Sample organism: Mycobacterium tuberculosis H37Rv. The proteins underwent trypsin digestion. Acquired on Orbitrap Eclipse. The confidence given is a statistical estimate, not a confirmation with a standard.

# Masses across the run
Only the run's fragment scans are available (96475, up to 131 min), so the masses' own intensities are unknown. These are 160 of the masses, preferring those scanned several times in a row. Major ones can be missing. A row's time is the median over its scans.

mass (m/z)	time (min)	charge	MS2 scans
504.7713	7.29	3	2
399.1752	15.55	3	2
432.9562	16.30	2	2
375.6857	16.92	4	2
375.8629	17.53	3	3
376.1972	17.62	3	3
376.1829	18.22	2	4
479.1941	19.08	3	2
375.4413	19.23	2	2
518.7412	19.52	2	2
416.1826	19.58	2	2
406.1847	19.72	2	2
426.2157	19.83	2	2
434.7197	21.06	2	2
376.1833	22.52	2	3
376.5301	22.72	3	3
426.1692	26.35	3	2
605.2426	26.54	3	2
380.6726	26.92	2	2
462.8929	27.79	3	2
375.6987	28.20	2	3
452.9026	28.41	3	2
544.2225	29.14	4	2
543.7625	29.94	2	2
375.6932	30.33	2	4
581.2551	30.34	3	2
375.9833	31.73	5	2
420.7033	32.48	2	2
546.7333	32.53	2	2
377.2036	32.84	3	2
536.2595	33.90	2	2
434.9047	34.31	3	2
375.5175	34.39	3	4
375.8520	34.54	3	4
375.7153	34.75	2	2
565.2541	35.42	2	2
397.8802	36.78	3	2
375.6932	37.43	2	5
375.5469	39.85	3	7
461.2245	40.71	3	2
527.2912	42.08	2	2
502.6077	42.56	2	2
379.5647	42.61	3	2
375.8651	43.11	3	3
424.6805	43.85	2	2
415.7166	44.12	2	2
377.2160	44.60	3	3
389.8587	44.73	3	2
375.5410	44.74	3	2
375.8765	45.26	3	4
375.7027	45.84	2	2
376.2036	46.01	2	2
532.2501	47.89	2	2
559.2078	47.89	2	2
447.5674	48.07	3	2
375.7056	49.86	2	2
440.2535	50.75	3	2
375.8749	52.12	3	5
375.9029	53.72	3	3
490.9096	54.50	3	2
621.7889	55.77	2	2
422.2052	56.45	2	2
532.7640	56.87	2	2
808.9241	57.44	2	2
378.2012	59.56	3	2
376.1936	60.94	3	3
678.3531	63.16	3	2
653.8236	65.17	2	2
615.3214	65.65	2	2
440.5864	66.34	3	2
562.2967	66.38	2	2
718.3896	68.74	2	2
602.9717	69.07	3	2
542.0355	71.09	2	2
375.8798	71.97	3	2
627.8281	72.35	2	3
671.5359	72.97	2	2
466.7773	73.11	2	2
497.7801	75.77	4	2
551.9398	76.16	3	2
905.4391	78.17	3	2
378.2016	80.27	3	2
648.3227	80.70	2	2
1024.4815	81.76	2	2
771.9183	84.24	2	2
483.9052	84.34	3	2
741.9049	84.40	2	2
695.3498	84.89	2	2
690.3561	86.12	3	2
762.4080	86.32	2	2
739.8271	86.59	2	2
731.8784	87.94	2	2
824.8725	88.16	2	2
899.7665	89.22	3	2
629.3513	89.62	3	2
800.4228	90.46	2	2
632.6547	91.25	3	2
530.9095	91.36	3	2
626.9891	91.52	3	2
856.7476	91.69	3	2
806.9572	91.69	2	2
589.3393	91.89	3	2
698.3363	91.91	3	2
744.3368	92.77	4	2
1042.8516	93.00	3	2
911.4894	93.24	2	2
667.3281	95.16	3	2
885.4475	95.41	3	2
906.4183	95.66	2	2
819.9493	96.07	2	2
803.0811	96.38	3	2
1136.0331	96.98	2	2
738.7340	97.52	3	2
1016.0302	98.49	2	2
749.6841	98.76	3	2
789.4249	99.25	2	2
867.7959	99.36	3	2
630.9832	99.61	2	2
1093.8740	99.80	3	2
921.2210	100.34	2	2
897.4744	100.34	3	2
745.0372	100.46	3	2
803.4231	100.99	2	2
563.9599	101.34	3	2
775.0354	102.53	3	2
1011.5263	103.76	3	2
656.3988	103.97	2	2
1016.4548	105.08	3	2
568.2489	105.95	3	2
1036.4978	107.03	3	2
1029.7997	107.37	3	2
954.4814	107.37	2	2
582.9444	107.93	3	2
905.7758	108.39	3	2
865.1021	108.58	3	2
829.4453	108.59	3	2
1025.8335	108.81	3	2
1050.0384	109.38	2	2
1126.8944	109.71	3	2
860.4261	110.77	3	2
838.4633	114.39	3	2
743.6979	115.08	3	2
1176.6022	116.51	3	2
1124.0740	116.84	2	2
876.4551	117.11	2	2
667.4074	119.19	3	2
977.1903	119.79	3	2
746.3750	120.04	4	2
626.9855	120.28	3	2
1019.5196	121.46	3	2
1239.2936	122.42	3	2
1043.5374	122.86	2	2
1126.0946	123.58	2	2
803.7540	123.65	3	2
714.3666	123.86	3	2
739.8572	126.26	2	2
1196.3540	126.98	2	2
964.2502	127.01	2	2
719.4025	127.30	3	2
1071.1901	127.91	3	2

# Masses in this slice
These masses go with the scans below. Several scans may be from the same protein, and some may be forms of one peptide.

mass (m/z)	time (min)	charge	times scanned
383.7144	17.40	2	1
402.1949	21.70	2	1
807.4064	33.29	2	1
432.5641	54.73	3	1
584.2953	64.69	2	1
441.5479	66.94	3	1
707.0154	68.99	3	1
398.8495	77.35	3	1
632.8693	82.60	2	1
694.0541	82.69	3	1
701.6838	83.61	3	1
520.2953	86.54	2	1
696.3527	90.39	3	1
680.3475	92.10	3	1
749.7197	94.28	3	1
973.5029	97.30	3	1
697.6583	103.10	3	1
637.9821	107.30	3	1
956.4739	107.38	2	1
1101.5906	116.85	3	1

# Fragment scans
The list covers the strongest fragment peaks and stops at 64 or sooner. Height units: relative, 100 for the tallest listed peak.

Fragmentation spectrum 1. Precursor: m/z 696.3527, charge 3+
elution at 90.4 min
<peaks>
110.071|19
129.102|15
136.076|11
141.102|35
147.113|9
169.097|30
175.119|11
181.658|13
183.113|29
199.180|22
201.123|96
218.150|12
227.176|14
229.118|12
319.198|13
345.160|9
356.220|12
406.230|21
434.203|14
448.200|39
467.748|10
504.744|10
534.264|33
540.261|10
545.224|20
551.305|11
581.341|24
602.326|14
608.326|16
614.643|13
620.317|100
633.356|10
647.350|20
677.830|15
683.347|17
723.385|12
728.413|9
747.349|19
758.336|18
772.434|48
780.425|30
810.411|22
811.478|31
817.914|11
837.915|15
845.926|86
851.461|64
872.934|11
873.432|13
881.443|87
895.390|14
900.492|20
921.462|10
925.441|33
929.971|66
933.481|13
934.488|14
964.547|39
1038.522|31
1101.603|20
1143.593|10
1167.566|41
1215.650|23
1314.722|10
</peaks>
Suggested sequence: EVPAGGMMVNHLAFQVSTAK (99%)
Protein: Aldehyde dehydrogenase (Rv0147, P96824)
Ions assigned: 147.11 (y1), 218.15 (y2), 319.20 (y3), 406.23 (y4), 633.36 (y6), 780.43 (y7), 851.46 (y8), 964.55 (y9), 1101.60 (y10), 551.31 (y10^2+), 1215.65 (y11), 608.33 (y11^2+), 1314.72 (y12), 723.39 (y13^2+), 845.93 (y16^2+), 881.44 (y17^2+), 929.97 (y18^2+), 620.32 (y18^3+), 229.12 (b2), 129.10 (y1-H2O), 872.93 (y17-NH3^2+), 921.46 (y18-NH3^2+), 201.12 (a2), 141.10 (int(PA-CO)), 169.10 (int(PA)), 345.16 (int(MVN)), 545.22 (int(PAGGMM)), 110.07 (H immonium), 873.43 (y17-NH3^2+ isotope)
Probably mixed in: YSGWQGLLDAQR (2+), giving 175.12 (y1), 602.33 (y5), 772.43 (y7), 900.49 (y8), 1143.59 (y10)

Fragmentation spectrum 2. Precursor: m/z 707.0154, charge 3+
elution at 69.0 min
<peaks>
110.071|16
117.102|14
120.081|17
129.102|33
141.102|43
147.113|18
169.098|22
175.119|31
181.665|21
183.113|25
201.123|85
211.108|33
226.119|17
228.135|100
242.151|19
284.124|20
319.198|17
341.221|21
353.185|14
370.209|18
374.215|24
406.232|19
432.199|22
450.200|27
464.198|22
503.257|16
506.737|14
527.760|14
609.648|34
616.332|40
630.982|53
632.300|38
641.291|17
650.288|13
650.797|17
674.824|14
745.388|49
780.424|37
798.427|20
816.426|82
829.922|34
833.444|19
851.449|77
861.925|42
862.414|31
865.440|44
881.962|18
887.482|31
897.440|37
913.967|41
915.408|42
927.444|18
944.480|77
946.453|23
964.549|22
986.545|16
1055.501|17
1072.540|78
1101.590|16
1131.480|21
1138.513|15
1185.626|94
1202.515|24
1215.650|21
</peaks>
Compared with scan 1, the neutral mass is about 31.99 Da heavier. The peaks in common include scan 1's y1, y3, y4, y7, y9 and y11. Shifted by that mass, divided by the ion's charge: that scan's y16^2+ to 861.93, y17^2+ to 897.44, y18^3+ to 630.98.
Suggested sequence: EVPAGGM(ox)M(ox)VNHLAFQVSTAK (99%)
Protein: Aldehyde dehydrogenase (Rv0147, P96824)
Ions assigned: 147.11 (y1), 319.20 (y3), 406.23 (y4), 780.42 (y7), 964.55 (y9), 1215.65 (y11), 861.93 (y16^2+), 897.44 (y17^2+), 630.98 (y18^3+), 129.10 (y1-H2O), 616.33 (y6-NH3), 833.44 (y8-H2O), 829.92 (y16-CH4SO^2+), 865.44 (y17-CH4SO^2+), 211.11 (b2-H2O), 201.12 (a2), 226.12 (int(PAG)), 110.07 (H immonium), 120.08 (F immonium)
Probably mixed in: VQIQQAIEEAQR (2+), giving 175.12 (y1), 228.14 (b2), 341.22 (b3), 374.22 (y3), 503.26 (y4), 632.30 (y5), 745.39 (y6), 816.43 (y7), 944.48 (y8), 1072.54 (y9), 1185.63 (y10)

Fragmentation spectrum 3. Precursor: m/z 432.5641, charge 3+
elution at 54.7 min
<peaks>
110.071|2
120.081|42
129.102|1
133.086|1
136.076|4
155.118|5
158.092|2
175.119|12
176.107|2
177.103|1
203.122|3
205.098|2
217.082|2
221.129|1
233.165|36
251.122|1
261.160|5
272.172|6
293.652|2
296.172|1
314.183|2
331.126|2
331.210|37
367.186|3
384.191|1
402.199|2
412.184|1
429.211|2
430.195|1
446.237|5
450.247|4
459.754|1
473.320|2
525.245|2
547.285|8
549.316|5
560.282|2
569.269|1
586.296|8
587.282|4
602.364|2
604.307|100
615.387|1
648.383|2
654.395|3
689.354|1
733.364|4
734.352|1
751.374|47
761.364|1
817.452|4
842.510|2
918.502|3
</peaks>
Suggested sequence: VMFTGGTEIGRK (90%)
Protein: Aldehyde dehydrogenase (Rv0147, P96824)
Ions assigned: 473.32 (y4), 602.36 (y5), 817.45 (y8), 918.50 (y9), 459.75 (y9^2+), 129.10 (y1-H2O), 203.12 (a2), 120.08 (F immonium)

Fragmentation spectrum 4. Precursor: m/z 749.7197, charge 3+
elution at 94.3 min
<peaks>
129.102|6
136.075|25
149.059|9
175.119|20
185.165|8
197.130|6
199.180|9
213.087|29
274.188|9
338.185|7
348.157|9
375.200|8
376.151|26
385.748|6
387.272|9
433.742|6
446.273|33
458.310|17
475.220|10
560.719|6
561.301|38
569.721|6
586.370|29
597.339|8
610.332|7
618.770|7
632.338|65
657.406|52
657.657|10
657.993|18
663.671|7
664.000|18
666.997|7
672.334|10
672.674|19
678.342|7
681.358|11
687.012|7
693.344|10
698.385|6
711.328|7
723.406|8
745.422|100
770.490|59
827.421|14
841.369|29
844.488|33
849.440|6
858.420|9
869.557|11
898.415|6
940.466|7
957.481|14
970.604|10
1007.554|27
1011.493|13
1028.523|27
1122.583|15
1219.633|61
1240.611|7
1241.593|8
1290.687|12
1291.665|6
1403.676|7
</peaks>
Suggested sequence: LLNAGQTC(cam)VAPDYVLADATVR (99%)
Protein: Aldehyde dehydrogenase (Rv0147, P96824)
Ions assigned: 175.12 (y1), 274.19 (y2), 446.27 (y4), 561.30 (y5), 632.34 (y6), 745.42 (y7), 844.49 (y8), 1007.55 (y9), 1122.58 (y10), 1219.63 (y11), 1290.69 (y12), 597.34 (b6), 698.39 (b7), 858.42 (b8), 957.48 (b9), 1028.52 (b10), 1240.61 (b12), 1403.68 (b13), 681.36 (b7-NH3), 940.47 (b9-NH3), 1011.49 (b10-NH3), 199.18 (a2), 213.09 (int(PD)), 376.15 (int(PDY)), 475.22 (int(PDYV)), 136.08 (Y immonium)

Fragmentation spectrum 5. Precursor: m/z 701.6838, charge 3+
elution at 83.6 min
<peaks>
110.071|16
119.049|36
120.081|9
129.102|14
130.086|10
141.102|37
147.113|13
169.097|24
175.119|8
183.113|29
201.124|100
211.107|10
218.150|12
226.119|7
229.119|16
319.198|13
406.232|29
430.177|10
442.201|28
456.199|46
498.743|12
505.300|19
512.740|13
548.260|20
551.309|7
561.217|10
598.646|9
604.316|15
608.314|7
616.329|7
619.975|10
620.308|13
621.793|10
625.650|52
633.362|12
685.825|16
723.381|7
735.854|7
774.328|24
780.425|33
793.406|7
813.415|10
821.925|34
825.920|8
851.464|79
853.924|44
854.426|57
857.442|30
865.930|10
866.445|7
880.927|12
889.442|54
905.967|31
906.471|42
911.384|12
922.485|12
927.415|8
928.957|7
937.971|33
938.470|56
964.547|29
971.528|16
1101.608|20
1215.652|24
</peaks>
Relative to scan 2, the neutral mass is about 15.99 Da lighter. The peaks in common include scan 2's y1, y3, y4, y7, y9 and y11. Moved by the same mass, divided by the ion's charge: scan 2's y16^2+ to 853.92, y17^2+ to 889.44, y18^3+ to 625.65.
Suggested sequence: EVPAGGM(ox)MVNHLAFQVSTAK (80%) / EVPAGGMM(ox)VNHLAFQVSTAK (15%)
The site of the modification is ambiguous.
Protein: Aldehyde dehydrogenase (Rv0147, P96824)
Ions assigned (best match): 147.11 (y1), 218.15 (y2), 319.20 (y3), 406.23 (y4), 505.30 (y5), 633.36 (y6), 780.43 (y7), 851.46 (y8), 964.55 (y9), 1101.61 (y10), 551.31 (y10^2+), 1215.65 (y11), 723.38 (y13^2+), 853.92 (y16^2+), 889.44 (y17^2+), 937.97 (y18^2+), 625.65 (y18^3+), 229.12 (b2), 735.85 (b14^2+), 129.10 (y1-H2O), 130.09 (y1-NH3), 616.33 (y6-NH3), 821.93 (y16-CH4SO^2+), 857.44 (y17-CH4SO^2+), 880.93 (y17-NH3^2+), 905.97 (y18-CH4SO^2+), 928.96 (y18-H2O^2+), 211.11 (b2-H2O), 201.12 (a2), 141.10 (int(PA-CO)), 169.10 (int(PA)), 226.12 (int(PAG)), 430.18 (int(PAGGM(ox))), 561.22 (int(PAGGM(ox)M)), 110.07 (H immonium), 120.08 (F immonium), 854.43 (y16^2+ isotope), 906.47 (y18-CH4SO^2+ isotope), 938.47 (y18^2+ isotope)

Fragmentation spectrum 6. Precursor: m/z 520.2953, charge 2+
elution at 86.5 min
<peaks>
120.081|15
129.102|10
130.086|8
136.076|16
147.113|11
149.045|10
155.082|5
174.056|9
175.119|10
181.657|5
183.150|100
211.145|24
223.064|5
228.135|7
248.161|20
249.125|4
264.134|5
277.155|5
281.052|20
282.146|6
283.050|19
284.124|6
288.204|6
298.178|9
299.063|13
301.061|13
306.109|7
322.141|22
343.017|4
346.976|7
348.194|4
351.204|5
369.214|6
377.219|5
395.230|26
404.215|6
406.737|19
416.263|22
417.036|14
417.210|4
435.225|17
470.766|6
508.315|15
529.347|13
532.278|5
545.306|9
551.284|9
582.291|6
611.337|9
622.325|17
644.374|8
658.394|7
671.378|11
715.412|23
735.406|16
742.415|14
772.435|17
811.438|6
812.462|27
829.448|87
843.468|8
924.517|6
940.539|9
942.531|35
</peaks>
Suggested sequence: PLSAYLFTK (99%)
Protein: Aldehyde dehydrogenase (Rv0147, P96824)
Ions assigned: 147.11 (y1), 248.16 (y2), 395.23 (y3), 508.32 (y4), 671.38 (y5), 742.42 (y6), 829.45 (y7), 942.53 (y8), 211.15 (b2), 298.18 (b3), 369.21 (b4), 532.28 (b5), 129.10 (y1-H2O), 130.09 (y1-NH3), 377.22 (y3-H2O), 811.44 (y7-H2O), 924.52 (y8-H2O), 351.20 (b4-H2O), 183.15 (a2), 249.13 (int(FT)), 277.16 (int(YL)), 322.14 (int(SAY)), 348.19 (int(AYL)), 435.23 (int(LSAY)), 120.08 (F immonium), 136.08 (Y immonium)

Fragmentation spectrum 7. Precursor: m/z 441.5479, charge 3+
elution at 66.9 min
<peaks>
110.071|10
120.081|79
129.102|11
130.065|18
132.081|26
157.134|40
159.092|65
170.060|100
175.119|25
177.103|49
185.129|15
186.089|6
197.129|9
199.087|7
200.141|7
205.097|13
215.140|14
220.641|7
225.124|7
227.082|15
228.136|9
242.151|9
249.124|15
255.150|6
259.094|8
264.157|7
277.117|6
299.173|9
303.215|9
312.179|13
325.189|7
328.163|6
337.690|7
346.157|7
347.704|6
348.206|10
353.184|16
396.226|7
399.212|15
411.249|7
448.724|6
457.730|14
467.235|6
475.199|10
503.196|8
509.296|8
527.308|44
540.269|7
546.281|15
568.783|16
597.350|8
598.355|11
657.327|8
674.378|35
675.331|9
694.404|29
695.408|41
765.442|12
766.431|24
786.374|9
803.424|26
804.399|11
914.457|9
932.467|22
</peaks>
Suggested sequence: WGFEEFSHRK (99%)
Protein: Aldehyde dehydrogenase (Rv0147, P96824)
Ions assigned: 303.22 (y2), 220.64 (y3^2+), 527.31 (y4), 264.16 (y4^2+), 674.38 (y5), 337.69 (y5^2+), 803.42 (y6), 932.47 (y7), 540.27 (y8^2+), 568.78 (y9^2+), 129.10 (y1-H2O), 509.30 (y4-H2O), 255.15 (y4-H2O^2+), 914.46 (y7-H2O), 457.73 (y7-H2O^2+), 110.07 (H immonium), 120.08 (F immonium), 159.09 (W immonium)
Probably mixed in: ALELQAPSVVHR (3+), giving 175.12 (y1), 185.13 (b2), 312.18 (y2), 411.25 (y3), 597.35 (y5), 694.40 (y6), 765.44 (y7)

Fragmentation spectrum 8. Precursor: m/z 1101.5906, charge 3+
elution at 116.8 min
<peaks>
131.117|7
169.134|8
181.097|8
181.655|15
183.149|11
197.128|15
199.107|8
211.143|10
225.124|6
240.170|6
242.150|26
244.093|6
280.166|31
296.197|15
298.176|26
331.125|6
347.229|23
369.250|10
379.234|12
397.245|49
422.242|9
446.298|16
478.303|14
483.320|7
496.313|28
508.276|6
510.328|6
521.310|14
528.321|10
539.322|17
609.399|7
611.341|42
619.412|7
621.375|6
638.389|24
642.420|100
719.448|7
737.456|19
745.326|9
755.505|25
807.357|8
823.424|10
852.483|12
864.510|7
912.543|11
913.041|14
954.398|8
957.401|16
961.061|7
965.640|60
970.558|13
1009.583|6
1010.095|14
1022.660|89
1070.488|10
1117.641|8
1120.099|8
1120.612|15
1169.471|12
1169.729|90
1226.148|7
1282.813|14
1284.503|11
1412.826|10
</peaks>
Suggested sequence: IQPTVVVDPDPDGPLM(ox)SNEIFGPILPVVTVK (90%)
Protein: Aldehyde dehydrogenase (Rv0147, P96824)
Ions assigned: 347.23 (y3), 446.30 (y4), 642.42 (y6), 755.51 (y7), 965.64 (y9), 483.32 (y9^2+), 1022.66 (y10), 1169.73 (y11), 1282.81 (y12), 1120.10 (y21^2+), 1226.15 (y23^2+), 242.15 (b2), 539.32 (b5), 638.39 (b6), 737.46 (b7), 852.48 (b8), 369.25 (y7-H2O^2+), 225.12 (b2-NH3), 422.24 (b4-H2O), 521.31 (b5-H2O), 719.45 (b7-H2O), 169.13 (int(PV-CO)), 181.10 (int(PT-H2O)), 183.15 (int(PL-CO)), 197.13 (int(PV)), 199.11 (int(PT)), 211.14 (int(PL)), 244.09 (int(NE)), 280.17 (int(PTV-H2O)), 296.20 (int(PVV)), 298.18 (int(PTV)), 331.13 (int(SNE)), 397.25 (int(PTVV)), 496.31 (int(PTVVV)), 611.34 (int(PTVVVD))

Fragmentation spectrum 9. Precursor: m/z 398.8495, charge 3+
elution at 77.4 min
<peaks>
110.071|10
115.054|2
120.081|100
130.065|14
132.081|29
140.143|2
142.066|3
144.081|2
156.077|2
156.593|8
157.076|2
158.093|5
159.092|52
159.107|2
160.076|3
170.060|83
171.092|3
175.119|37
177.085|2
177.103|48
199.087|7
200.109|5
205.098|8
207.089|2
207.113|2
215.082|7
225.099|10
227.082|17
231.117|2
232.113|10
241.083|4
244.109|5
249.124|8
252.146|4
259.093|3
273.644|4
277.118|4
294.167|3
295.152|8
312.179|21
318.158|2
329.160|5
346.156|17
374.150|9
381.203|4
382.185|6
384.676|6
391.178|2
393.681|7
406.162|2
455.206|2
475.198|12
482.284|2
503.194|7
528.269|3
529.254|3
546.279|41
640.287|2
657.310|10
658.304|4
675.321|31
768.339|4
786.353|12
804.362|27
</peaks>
Compared with scan 7, this peptide measures about 128.10 Da lighter. Shifted by that mass, divided by the ion's charge: that scan's y2 to 175.12 (y1 here), y3^2+ to 156.59 (y2^2+ here), y4^2+ to 200.11 (y3^2+ here), y5 to 546.28 (y4 here), y5^2+ to 273.64 (y4^2+ here).
Suggested sequence: WGFEEFSHR (99%)
Protein: Aldehyde dehydrogenase (Rv0147, P96824)
Ions assigned: 175.12 (y1), 312.18 (y2), 156.59 (y2^2+), 200.11 (y3^2+), 546.28 (y4), 273.64 (y4^2+), 675.32 (y5), 804.36 (y6), 244.11 (b2), 391.18 (b3), 158.09 (y1-NH3), 294.17 (y2-H2O), 295.15 (y2-NH3), 381.20 (y3-H2O), 382.19 (y3-NH3), 528.27 (y4-H2O), 529.25 (y4-NH3), 657.31 (y5-H2O), 329.16 (y5-H2O^2+), 786.35 (y6-H2O), 393.68 (y6-H2O^2+), 177.10 (int(GF-CO)), 205.10 (int(GF)), 207.09 (int(SH-H2O)), 225.10 (int(SH)), 241.08 (int(EE-H2O)), 249.12 (int(FE-CO)), 259.09 (int(EE)), 277.12 (int(FE)), 406.16 (int(FEE)), 110.07 (H immonium), 120.08 (F immonium), 159.09 (W immonium)

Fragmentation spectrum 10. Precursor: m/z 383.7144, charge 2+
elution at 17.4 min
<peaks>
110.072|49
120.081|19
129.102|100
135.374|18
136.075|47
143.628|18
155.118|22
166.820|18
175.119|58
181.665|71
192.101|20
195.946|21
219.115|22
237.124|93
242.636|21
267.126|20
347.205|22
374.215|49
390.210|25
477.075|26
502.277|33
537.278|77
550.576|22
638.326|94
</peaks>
Suggested sequence: KTFASGR (99%)
Protein: Aldehyde dehydrogenase (Rv0147, P96824)
Ions assigned: 175.12 (y1), 390.21 (y4), 537.28 (y5), 638.33 (y6), 120.08 (F immonium)

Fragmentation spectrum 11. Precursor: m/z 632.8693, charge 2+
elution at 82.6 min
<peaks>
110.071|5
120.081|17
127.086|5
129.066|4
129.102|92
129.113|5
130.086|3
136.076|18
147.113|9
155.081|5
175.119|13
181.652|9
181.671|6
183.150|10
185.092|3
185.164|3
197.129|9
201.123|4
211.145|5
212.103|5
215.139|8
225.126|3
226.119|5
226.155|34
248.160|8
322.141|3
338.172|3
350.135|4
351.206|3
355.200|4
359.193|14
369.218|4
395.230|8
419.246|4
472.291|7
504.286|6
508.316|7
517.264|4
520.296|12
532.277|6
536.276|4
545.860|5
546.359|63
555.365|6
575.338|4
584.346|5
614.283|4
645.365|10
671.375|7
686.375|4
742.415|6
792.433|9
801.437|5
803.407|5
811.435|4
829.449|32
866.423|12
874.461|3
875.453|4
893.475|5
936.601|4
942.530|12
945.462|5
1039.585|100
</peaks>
Compared with scan 6, the neutral mass is about 225.15 Da heavier. The peaks in common include that scan's y1, y2, y3, y4, y5, y6, y7 and y8.
Suggested sequence: PKPLSAYLFTK (99%)
Protein: Aldehyde dehydrogenase (Rv0147, P96824)
Ions assigned: 147.11 (y1), 248.16 (y2), 395.23 (y3), 508.32 (y4), 671.38 (y5), 742.42 (y6), 829.45 (y7), 942.53 (y8), 1039.59 (y9), 520.30 (y9^2+), 584.35 (y10^2+), 226.16 (b2), 129.10 (y1-H2O), 130.09 (y1-NH3), 811.44 (y7-H2O), 575.34 (y10-H2O^2+), 183.15 (int(PL-CO)), 201.12 (int(LS)), 211.15 (int(PL)), 322.14 (int(SAY)), 532.28 (int(PLSAY)), 645.37 (int(PLSAYL)), 120.08 (F immonium), 136.08 (Y immonium)

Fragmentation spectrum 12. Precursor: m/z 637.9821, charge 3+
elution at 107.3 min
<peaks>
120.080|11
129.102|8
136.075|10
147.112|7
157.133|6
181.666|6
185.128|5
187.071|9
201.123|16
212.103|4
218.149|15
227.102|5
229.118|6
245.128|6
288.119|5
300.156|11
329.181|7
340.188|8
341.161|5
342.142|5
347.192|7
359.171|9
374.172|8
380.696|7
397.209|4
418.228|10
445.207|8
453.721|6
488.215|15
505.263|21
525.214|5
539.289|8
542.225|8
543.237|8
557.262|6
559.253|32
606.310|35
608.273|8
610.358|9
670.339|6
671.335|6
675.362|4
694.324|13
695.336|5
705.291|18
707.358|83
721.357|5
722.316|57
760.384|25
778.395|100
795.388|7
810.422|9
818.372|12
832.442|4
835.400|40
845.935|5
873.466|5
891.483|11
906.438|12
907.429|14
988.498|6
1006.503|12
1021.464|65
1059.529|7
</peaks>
Suggested sequence: NPFEAYLADIATTSAEAK (99%)
Protein: Aldehyde dehydrogenase (Rv0147, P96824)
Ions assigned: 147.11 (y1), 218.15 (y2), 347.19 (y3), 418.23 (y4), 505.26 (y5), 606.31 (y6), 707.36 (y7), 778.40 (y8), 891.48 (y9), 1006.50 (y10), 212.10 (b2), 359.17 (b3), 488.22 (b4), 559.25 (b5), 722.32 (b6), 835.40 (b7), 906.44 (b8), 1021.46 (b9), 129.10 (y1-H2O), 201.12 (y2-NH3), 329.18 (y3-H2O), 760.38 (y8-H2O), 380.70 (y8-H2O^2+), 873.47 (y9-H2O), 988.50 (y10-H2O), 1059.53 (y11-H2O), 341.16 (b3-H2O), 342.14 (b3-NH3), 542.23 (b5-NH3), 705.29 (b6-NH3), 818.37 (b7-NH3), 694.32 (a6), 157.13 (int(LA-CO)), 185.13 (int(LA)), 187.07 (int(AD)), 229.12 (int(DI)), 245.13 (int(PF)), 288.12 (int(SAE)), 300.16 (int(LAD)), 374.17 (int(PFE)), 445.21 (int(PFEA)), 608.27 (int(PFEAY)), 721.36 (int(PFEAYL)), 120.08 (F immonium), 136.08 (Y immonium)

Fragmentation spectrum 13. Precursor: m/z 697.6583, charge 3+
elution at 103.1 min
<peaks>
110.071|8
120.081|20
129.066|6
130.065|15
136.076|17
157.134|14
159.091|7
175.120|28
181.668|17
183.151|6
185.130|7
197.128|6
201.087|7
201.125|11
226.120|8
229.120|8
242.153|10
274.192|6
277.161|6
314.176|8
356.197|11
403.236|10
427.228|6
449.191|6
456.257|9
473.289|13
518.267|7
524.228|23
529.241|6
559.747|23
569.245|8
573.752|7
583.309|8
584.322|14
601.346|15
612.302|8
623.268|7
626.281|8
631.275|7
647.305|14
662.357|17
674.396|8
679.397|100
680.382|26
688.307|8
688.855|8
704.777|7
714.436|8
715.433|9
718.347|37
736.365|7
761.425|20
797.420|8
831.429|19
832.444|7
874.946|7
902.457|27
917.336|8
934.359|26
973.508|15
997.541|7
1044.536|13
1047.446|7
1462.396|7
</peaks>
Suggested sequence: LM(ox)DENEDAIAAALAEDLDR (99%)
Protein: Aldehyde dehydrogenase (Rv0147, P96824)
Ions assigned: 175.12 (y1), 403.24 (y3), 518.27 (y4), 647.31 (y5), 718.35 (y6), 831.43 (y7), 902.46 (y8), 973.51 (y9), 1044.54 (y10), 934.36 (b8), 1047.45 (b9), 917.34 (b8-NH3), 314.18 (int(LAE))

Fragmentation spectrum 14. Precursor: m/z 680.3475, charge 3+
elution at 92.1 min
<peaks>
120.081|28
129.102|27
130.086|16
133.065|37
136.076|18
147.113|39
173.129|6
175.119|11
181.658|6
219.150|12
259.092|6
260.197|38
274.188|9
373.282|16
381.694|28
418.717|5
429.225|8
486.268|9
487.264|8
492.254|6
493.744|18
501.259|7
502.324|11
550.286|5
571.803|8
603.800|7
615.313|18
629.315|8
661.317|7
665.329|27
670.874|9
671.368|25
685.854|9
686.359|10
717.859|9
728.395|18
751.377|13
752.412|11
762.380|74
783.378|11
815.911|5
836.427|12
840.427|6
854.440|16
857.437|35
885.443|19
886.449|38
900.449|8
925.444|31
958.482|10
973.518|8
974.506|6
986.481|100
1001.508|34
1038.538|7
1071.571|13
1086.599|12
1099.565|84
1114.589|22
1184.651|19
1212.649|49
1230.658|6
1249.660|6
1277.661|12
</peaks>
Suggested sequence: PTRPDLSSFIYPPYTER (90%)
Protein: Aldehyde dehydrogenase (Rv0147, P96824)
Ions assigned: 175.12 (y1), 665.33 (y5), 762.38 (y6), 381.69 (y6^2+), 925.44 (y7), 1038.54 (y8), 854.44 (b8), 1001.51 (b9), 501.26 (b9^2+), 1114.59 (b10), 1277.66 (b11), 836.43 (b8-H2O), 418.72 (b8-H2O^2+), 492.25 (b9-H2O^2+), 973.52 (a9), 1086.60 (a10), 1249.66 (a11), 120.08 (F immonium), 136.08 (Y immonium)

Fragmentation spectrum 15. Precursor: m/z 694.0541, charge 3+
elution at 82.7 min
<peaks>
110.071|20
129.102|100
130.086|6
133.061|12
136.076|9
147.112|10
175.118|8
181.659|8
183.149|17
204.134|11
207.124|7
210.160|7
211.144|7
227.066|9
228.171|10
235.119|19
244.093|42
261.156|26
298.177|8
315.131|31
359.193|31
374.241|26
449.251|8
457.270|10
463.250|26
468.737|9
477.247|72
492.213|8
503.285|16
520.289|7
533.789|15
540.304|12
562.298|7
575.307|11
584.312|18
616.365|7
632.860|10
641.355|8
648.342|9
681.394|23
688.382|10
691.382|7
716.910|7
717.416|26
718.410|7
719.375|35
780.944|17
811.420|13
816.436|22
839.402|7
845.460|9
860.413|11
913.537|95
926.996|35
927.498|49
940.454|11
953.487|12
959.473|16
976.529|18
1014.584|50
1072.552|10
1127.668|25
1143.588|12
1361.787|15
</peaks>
Suggested sequence: KVYEGAAPHLTPVTLELGGK (99%)
Protein: Aldehyde dehydrogenase (Rv0147, P96824)
Ions assigned: 147.11 (y1), 204.13 (y2), 261.16 (y3), 374.24 (y4), 503.29 (y5), 616.37 (y6), 717.42 (y7), 913.54 (y9), 457.27 (y9^2+), 1014.58 (y10), 1127.67 (y11), 1361.79 (y13), 681.39 (y13^2+), 716.91 (y14^2+), 780.94 (y16^2+), 845.46 (y17^2+), 927.00 (y18^2+), 976.53 (y19^2+), 228.17 (b2), 648.34 (b6), 719.38 (b7), 953.49 (b9), 477.25 (b9^2+), 533.79 (b10^2+), 584.31 (b11^2+), 129.10 (y1-H2O), 130.09 (y1-NH3), 210.16 (b2-H2O), 211.14 (b2-NH3), 468.74 (b9-NH3^2+), 575.31 (b11-H2O^2+), 691.38 (a7), 688.38 (p-NH3^3+), 207.12 (int(PH-CO)), 235.12 (int(PH)), 298.18 (int(TPV)), 449.25 (int(PHLT)), 540.30 (int(PVTLE)), 110.07 (H immonium), 136.08 (Y immonium), 927.50 (y18^2+ isotope)

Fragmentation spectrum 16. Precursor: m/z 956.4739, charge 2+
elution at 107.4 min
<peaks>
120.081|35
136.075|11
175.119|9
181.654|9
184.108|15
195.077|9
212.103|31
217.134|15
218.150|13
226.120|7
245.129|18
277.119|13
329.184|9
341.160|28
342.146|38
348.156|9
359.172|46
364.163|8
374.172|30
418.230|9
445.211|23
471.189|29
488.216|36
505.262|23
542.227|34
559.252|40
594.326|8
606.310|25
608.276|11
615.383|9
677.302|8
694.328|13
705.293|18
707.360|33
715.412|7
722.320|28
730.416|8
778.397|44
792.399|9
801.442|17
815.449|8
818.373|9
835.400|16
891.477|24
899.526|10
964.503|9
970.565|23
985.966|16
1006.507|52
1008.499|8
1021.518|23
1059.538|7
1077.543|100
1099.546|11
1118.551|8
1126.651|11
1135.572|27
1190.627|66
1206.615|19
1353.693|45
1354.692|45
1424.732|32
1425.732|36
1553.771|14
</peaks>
The same neutral mass as scan 12, in a different charge state and at about the same time. The peaks in common include scan 12's y2, y4, y5, y6, y7, y8, y9 and y10.
Suggested sequence: NPFEAYLADIATTSAEAK (99%)
Protein: Aldehyde dehydrogenase (Rv0147, P96824)
Ions assigned: 218.15 (y2), 418.23 (y4), 505.26 (y5), 606.31 (y6), 707.36 (y7), 778.40 (y8), 891.48 (y9), 1006.51 (y10), 1077.54 (y11), 1190.63 (y12), 1353.69 (y13), 1424.73 (y14), 1553.77 (y15), 212.10 (b2), 359.17 (b3), 488.22 (b4), 559.25 (b5), 722.32 (b6), 835.40 (b7), 329.18 (y3-H2O), 1059.54 (y11-H2O), 195.08 (b2-NH3), 341.16 (b3-H2O), 342.15 (b3-NH3), 471.19 (b4-NH3), 542.23 (b5-NH3), 705.29 (b6-NH3), 818.37 (b7-NH3), 184.11 (a2), 217.13 (int(PF-CO)), 245.13 (int(PF)), 277.12 (int(FE)), 348.16 (int(FEA)), 374.17 (int(PFE)), 445.21 (int(PFEA)), 608.28 (int(PFEAY)), 120.08 (F immonium), 136.08 (Y immonium), 1354.69 (y13 isotope), 1425.73 (y14 isotope)

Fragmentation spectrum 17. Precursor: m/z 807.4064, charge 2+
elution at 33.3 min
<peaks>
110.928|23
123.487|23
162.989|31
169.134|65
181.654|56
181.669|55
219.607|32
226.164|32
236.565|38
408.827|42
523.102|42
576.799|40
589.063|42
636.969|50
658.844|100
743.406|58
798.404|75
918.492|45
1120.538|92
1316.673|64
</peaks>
Suggested sequence: EPAPVSDEKQTDVAK (60%)
Protein: Aldehyde dehydrogenase (Rv0147, P96824), if the peptide is right
Ions assigned: 918.49 (y8), 1120.54 (y10), 1316.67 (y12), 658.84 (y12^2+), 798.40 (p-H2O^2+)

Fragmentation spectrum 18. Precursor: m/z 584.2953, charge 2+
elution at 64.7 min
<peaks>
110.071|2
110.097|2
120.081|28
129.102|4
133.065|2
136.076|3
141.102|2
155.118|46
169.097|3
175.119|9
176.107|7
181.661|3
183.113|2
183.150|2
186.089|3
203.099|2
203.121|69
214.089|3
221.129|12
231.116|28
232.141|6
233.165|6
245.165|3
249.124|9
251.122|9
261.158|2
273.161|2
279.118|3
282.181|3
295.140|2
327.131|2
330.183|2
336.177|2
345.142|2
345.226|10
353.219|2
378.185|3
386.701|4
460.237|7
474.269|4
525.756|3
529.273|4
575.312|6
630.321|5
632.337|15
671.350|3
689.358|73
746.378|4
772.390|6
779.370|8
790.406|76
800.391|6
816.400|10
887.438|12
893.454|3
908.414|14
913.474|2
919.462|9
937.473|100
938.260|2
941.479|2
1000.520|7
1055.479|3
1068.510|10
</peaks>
Against scan 3, the neutral mass is about 128.09 Da lighter. Moved by the same mass: that scan's y4 to 345.23 (y3 here), y5 to 474.27 (y4 here), y8 to 689.36 (y7 here), y9 to 790.41 (y8 here).
Suggested sequence: VMFTGGTEIGR (99%)
Protein: Aldehyde dehydrogenase (Rv0147, P96824)
Ions assigned: 175.12 (y1), 232.14 (y2), 345.23 (y3), 474.27 (y4), 575.31 (y5), 632.34 (y6), 689.36 (y7), 790.41 (y8), 937.47 (y9), 1068.51 (y10), 231.12 (b2), 378.19 (b3), 671.35 (y7-H2O), 336.18 (y7-H2O^2+), 772.39 (y8-H2O), 386.70 (y8-H2O^2+), 919.46 (y9-H2O), 460.24 (y9-H2O^2+), 525.76 (y10-H2O^2+), 203.12 (a2), 221.13 (int(FT-CO)), 249.12 (int(FT)), 251.12 (int(MF-CO)), 279.12 (int(MF)), 345.14 (int(GGTE)), 120.08 (F immonium)

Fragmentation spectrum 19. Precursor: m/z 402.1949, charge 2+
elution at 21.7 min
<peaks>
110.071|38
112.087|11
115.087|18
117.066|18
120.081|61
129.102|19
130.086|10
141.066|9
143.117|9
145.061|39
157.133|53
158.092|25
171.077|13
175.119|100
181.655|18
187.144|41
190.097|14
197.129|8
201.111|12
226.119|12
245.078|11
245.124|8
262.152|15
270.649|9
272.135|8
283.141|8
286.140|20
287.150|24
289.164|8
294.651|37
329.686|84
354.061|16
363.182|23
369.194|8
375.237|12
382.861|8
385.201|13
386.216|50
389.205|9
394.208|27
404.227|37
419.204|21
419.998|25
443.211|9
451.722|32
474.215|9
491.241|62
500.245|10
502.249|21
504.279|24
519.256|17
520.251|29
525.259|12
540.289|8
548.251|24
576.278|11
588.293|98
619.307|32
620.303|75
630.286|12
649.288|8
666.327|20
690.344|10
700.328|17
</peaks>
Suggested sequence: SGAPQGMR (99%)
Protein: Aldehyde dehydrogenase (Rv0147, P96824)
Ions assigned: 175.12 (y1), 363.18 (y3), 491.24 (y4), 588.29 (y5), 294.65 (y5^2+), 145.06 (b2), 158.09 (y1-NH3), 474.22 (y4-NH3), 286.14 (y5-NH3^2+), 117.07 (a2), 226.12 (int(GAP)), 283.14 (int(PQG)), 112.09 (R-NH3 immonium)

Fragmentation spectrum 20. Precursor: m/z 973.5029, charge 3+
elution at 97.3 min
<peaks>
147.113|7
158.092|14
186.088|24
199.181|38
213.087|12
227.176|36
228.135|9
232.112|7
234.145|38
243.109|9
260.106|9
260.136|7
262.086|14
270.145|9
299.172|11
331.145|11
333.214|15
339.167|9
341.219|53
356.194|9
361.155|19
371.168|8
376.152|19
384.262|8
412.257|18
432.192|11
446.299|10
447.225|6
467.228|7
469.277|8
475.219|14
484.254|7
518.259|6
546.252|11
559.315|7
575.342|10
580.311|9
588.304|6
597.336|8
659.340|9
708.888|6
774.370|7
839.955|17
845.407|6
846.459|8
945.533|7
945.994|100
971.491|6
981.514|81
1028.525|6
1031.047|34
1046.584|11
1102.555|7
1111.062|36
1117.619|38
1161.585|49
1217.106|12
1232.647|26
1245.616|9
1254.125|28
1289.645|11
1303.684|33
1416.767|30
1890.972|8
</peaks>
Against scan 4, this peptide measures about 671.35 Da heavier. Recurring here: that scan's b6 and b10. Moved by the same mass: that scan's y2 to 945.53 (y8 here), y4 to 1117.62 (y10 here), y5 to 1232.65 (y11 here), y6 to 1303.68 (y12 here), y7 to 1416.77 (y13 here).
Suggested sequence: LLNAGQTC(cam)VAPDYVLADATVRDELVSK (99%)
Protein: Aldehyde dehydrogenase (Rv0147, P96824)
Ions assigned: 147.11 (y1), 234.15 (y2), 333.21 (y3), 446.30 (y4), 575.34 (y5), 945.53 (y8), 1046.58 (y9), 1117.62 (y10), 559.32 (y10^2+), 1232.65 (y11), 1303.68 (y12), 1416.77 (y13), 708.89 (y13^2+), 839.96 (y15^2+), 1890.97 (y17), 945.99 (y17^2+), 981.51 (y18^2+), 1031.05 (y19^2+), 1111.06 (y20^2+), 1161.59 (y21^2+), 1254.13 (y23^2+), 1289.65 (y24^2+), 227.18 (b2), 341.22 (b3), 412.26 (b4), 469.28 (b5), 597.34 (b6), 1028.53 (b10), 1102.56 (y20-NH3^2+), 1217.11 (y22-NH3^2+), 1245.62 (y23-NH3^2+), 580.31 (b6-NH3), 199.18 (a2), 384.26 (a4), 158.09 (int(NA-CO)), 186.09 (int(NA)), 213.09 (int(PD)), 228.14 (int(LN)), 232.11 (int(C(cam)V-CO)), 243.11 (int(NAG)), 260.11 (int(C(cam)V)), 262.09 (int(TC(cam))), 299.17 (int(LNA)), 331.15 (int(C(cam)VA)), 356.19 (int(LNAG)), 361.16 (int(TC(cam)V)), 371.17 (int(NAGQ)), 376.15 (int(PDY)), 432.19 (int(TC(cam)VA)), 475.22 (int(PDYV)), 588.30 (int(PDYVL)), 659.34 (int(PDYVLA))

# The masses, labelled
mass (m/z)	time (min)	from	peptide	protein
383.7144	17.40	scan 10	KTFASGR	Aldehyde dehydrogenase (P96824)
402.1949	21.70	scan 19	SGAPQGMR	Aldehyde dehydrogenase (P96824)
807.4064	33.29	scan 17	EPAPVSDEKQTDVAK (uncertain)	Aldehyde dehydrogenase (P96824), if the peptide is right
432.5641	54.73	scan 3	VMFTGGTEIGRK	Aldehyde dehydrogenase (P96824)
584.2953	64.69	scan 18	VMFTGGTEIGR	Aldehyde dehydrogenase (P96824)
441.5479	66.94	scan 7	WGFEEFSHRK	Aldehyde dehydrogenase (P96824)
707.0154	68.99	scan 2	EVPAGGM(ox)M(ox)VNHLAFQVSTAK	Aldehyde dehydrogenase (P96824)
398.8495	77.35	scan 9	WGFEEFSHR	Aldehyde dehydrogenase (P96824)
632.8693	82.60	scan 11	PKPLSAYLFTK	Aldehyde dehydrogenase (P96824)
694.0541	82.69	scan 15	KVYEGAAPHLTPVTLELGGK	Aldehyde dehydrogenase (P96824)
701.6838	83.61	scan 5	EVPAGGM(ox)MVNHLAFQVSTAK (site uncertain)	Aldehyde dehydrogenase (P96824)
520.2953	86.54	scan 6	PLSAYLFTK	Aldehyde dehydrogenase (P96824)
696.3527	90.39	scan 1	EVPAGGMMVNHLAFQVSTAK	Aldehyde dehydrogenase (P96824)
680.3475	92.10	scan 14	PTRPDLSSFIYPPYTER	Aldehyde dehydrogenase (P96824)
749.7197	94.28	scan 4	LLNAGQTC(cam)VAPDYVLADATVR	Aldehyde dehydrogenase (P96824)
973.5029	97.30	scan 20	LLNAGQTC(cam)VAPDYVLADATVRDELVSK	Aldehyde dehydrogenase (P96824)
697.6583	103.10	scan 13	LM(ox)DENEDAIAAALAEDLDR	Aldehyde dehydrogenase (P96824)
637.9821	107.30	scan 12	NPFEAYLADIATTSAEAK	Aldehyde dehydrogenase (P96824)
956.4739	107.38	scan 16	NPFEAYLADIATTSAEAK	Aldehyde dehydrogenase (P96824)
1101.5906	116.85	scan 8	IQPTVVVDPDPDGPLM(ox)SNEIFGPILPVVTVK	Aldehyde dehydrogenase (P96824)

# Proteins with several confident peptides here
- Scans 1, 2, 3, 4, 5, 6, 7, 8, 9, 10, 11, 12, 13, 14, 15, 16, 18, 19 and 20: 16 peptides of Aldehyde dehydrogenase (Rv0147, P96824). These scans cover residues 57-63, 80-116, 228-258, 281-307, 317-324, 365-395, 408-418, 429-448, 466-475 and 481-497 of its 506 residues. Scan 17 may belong here too.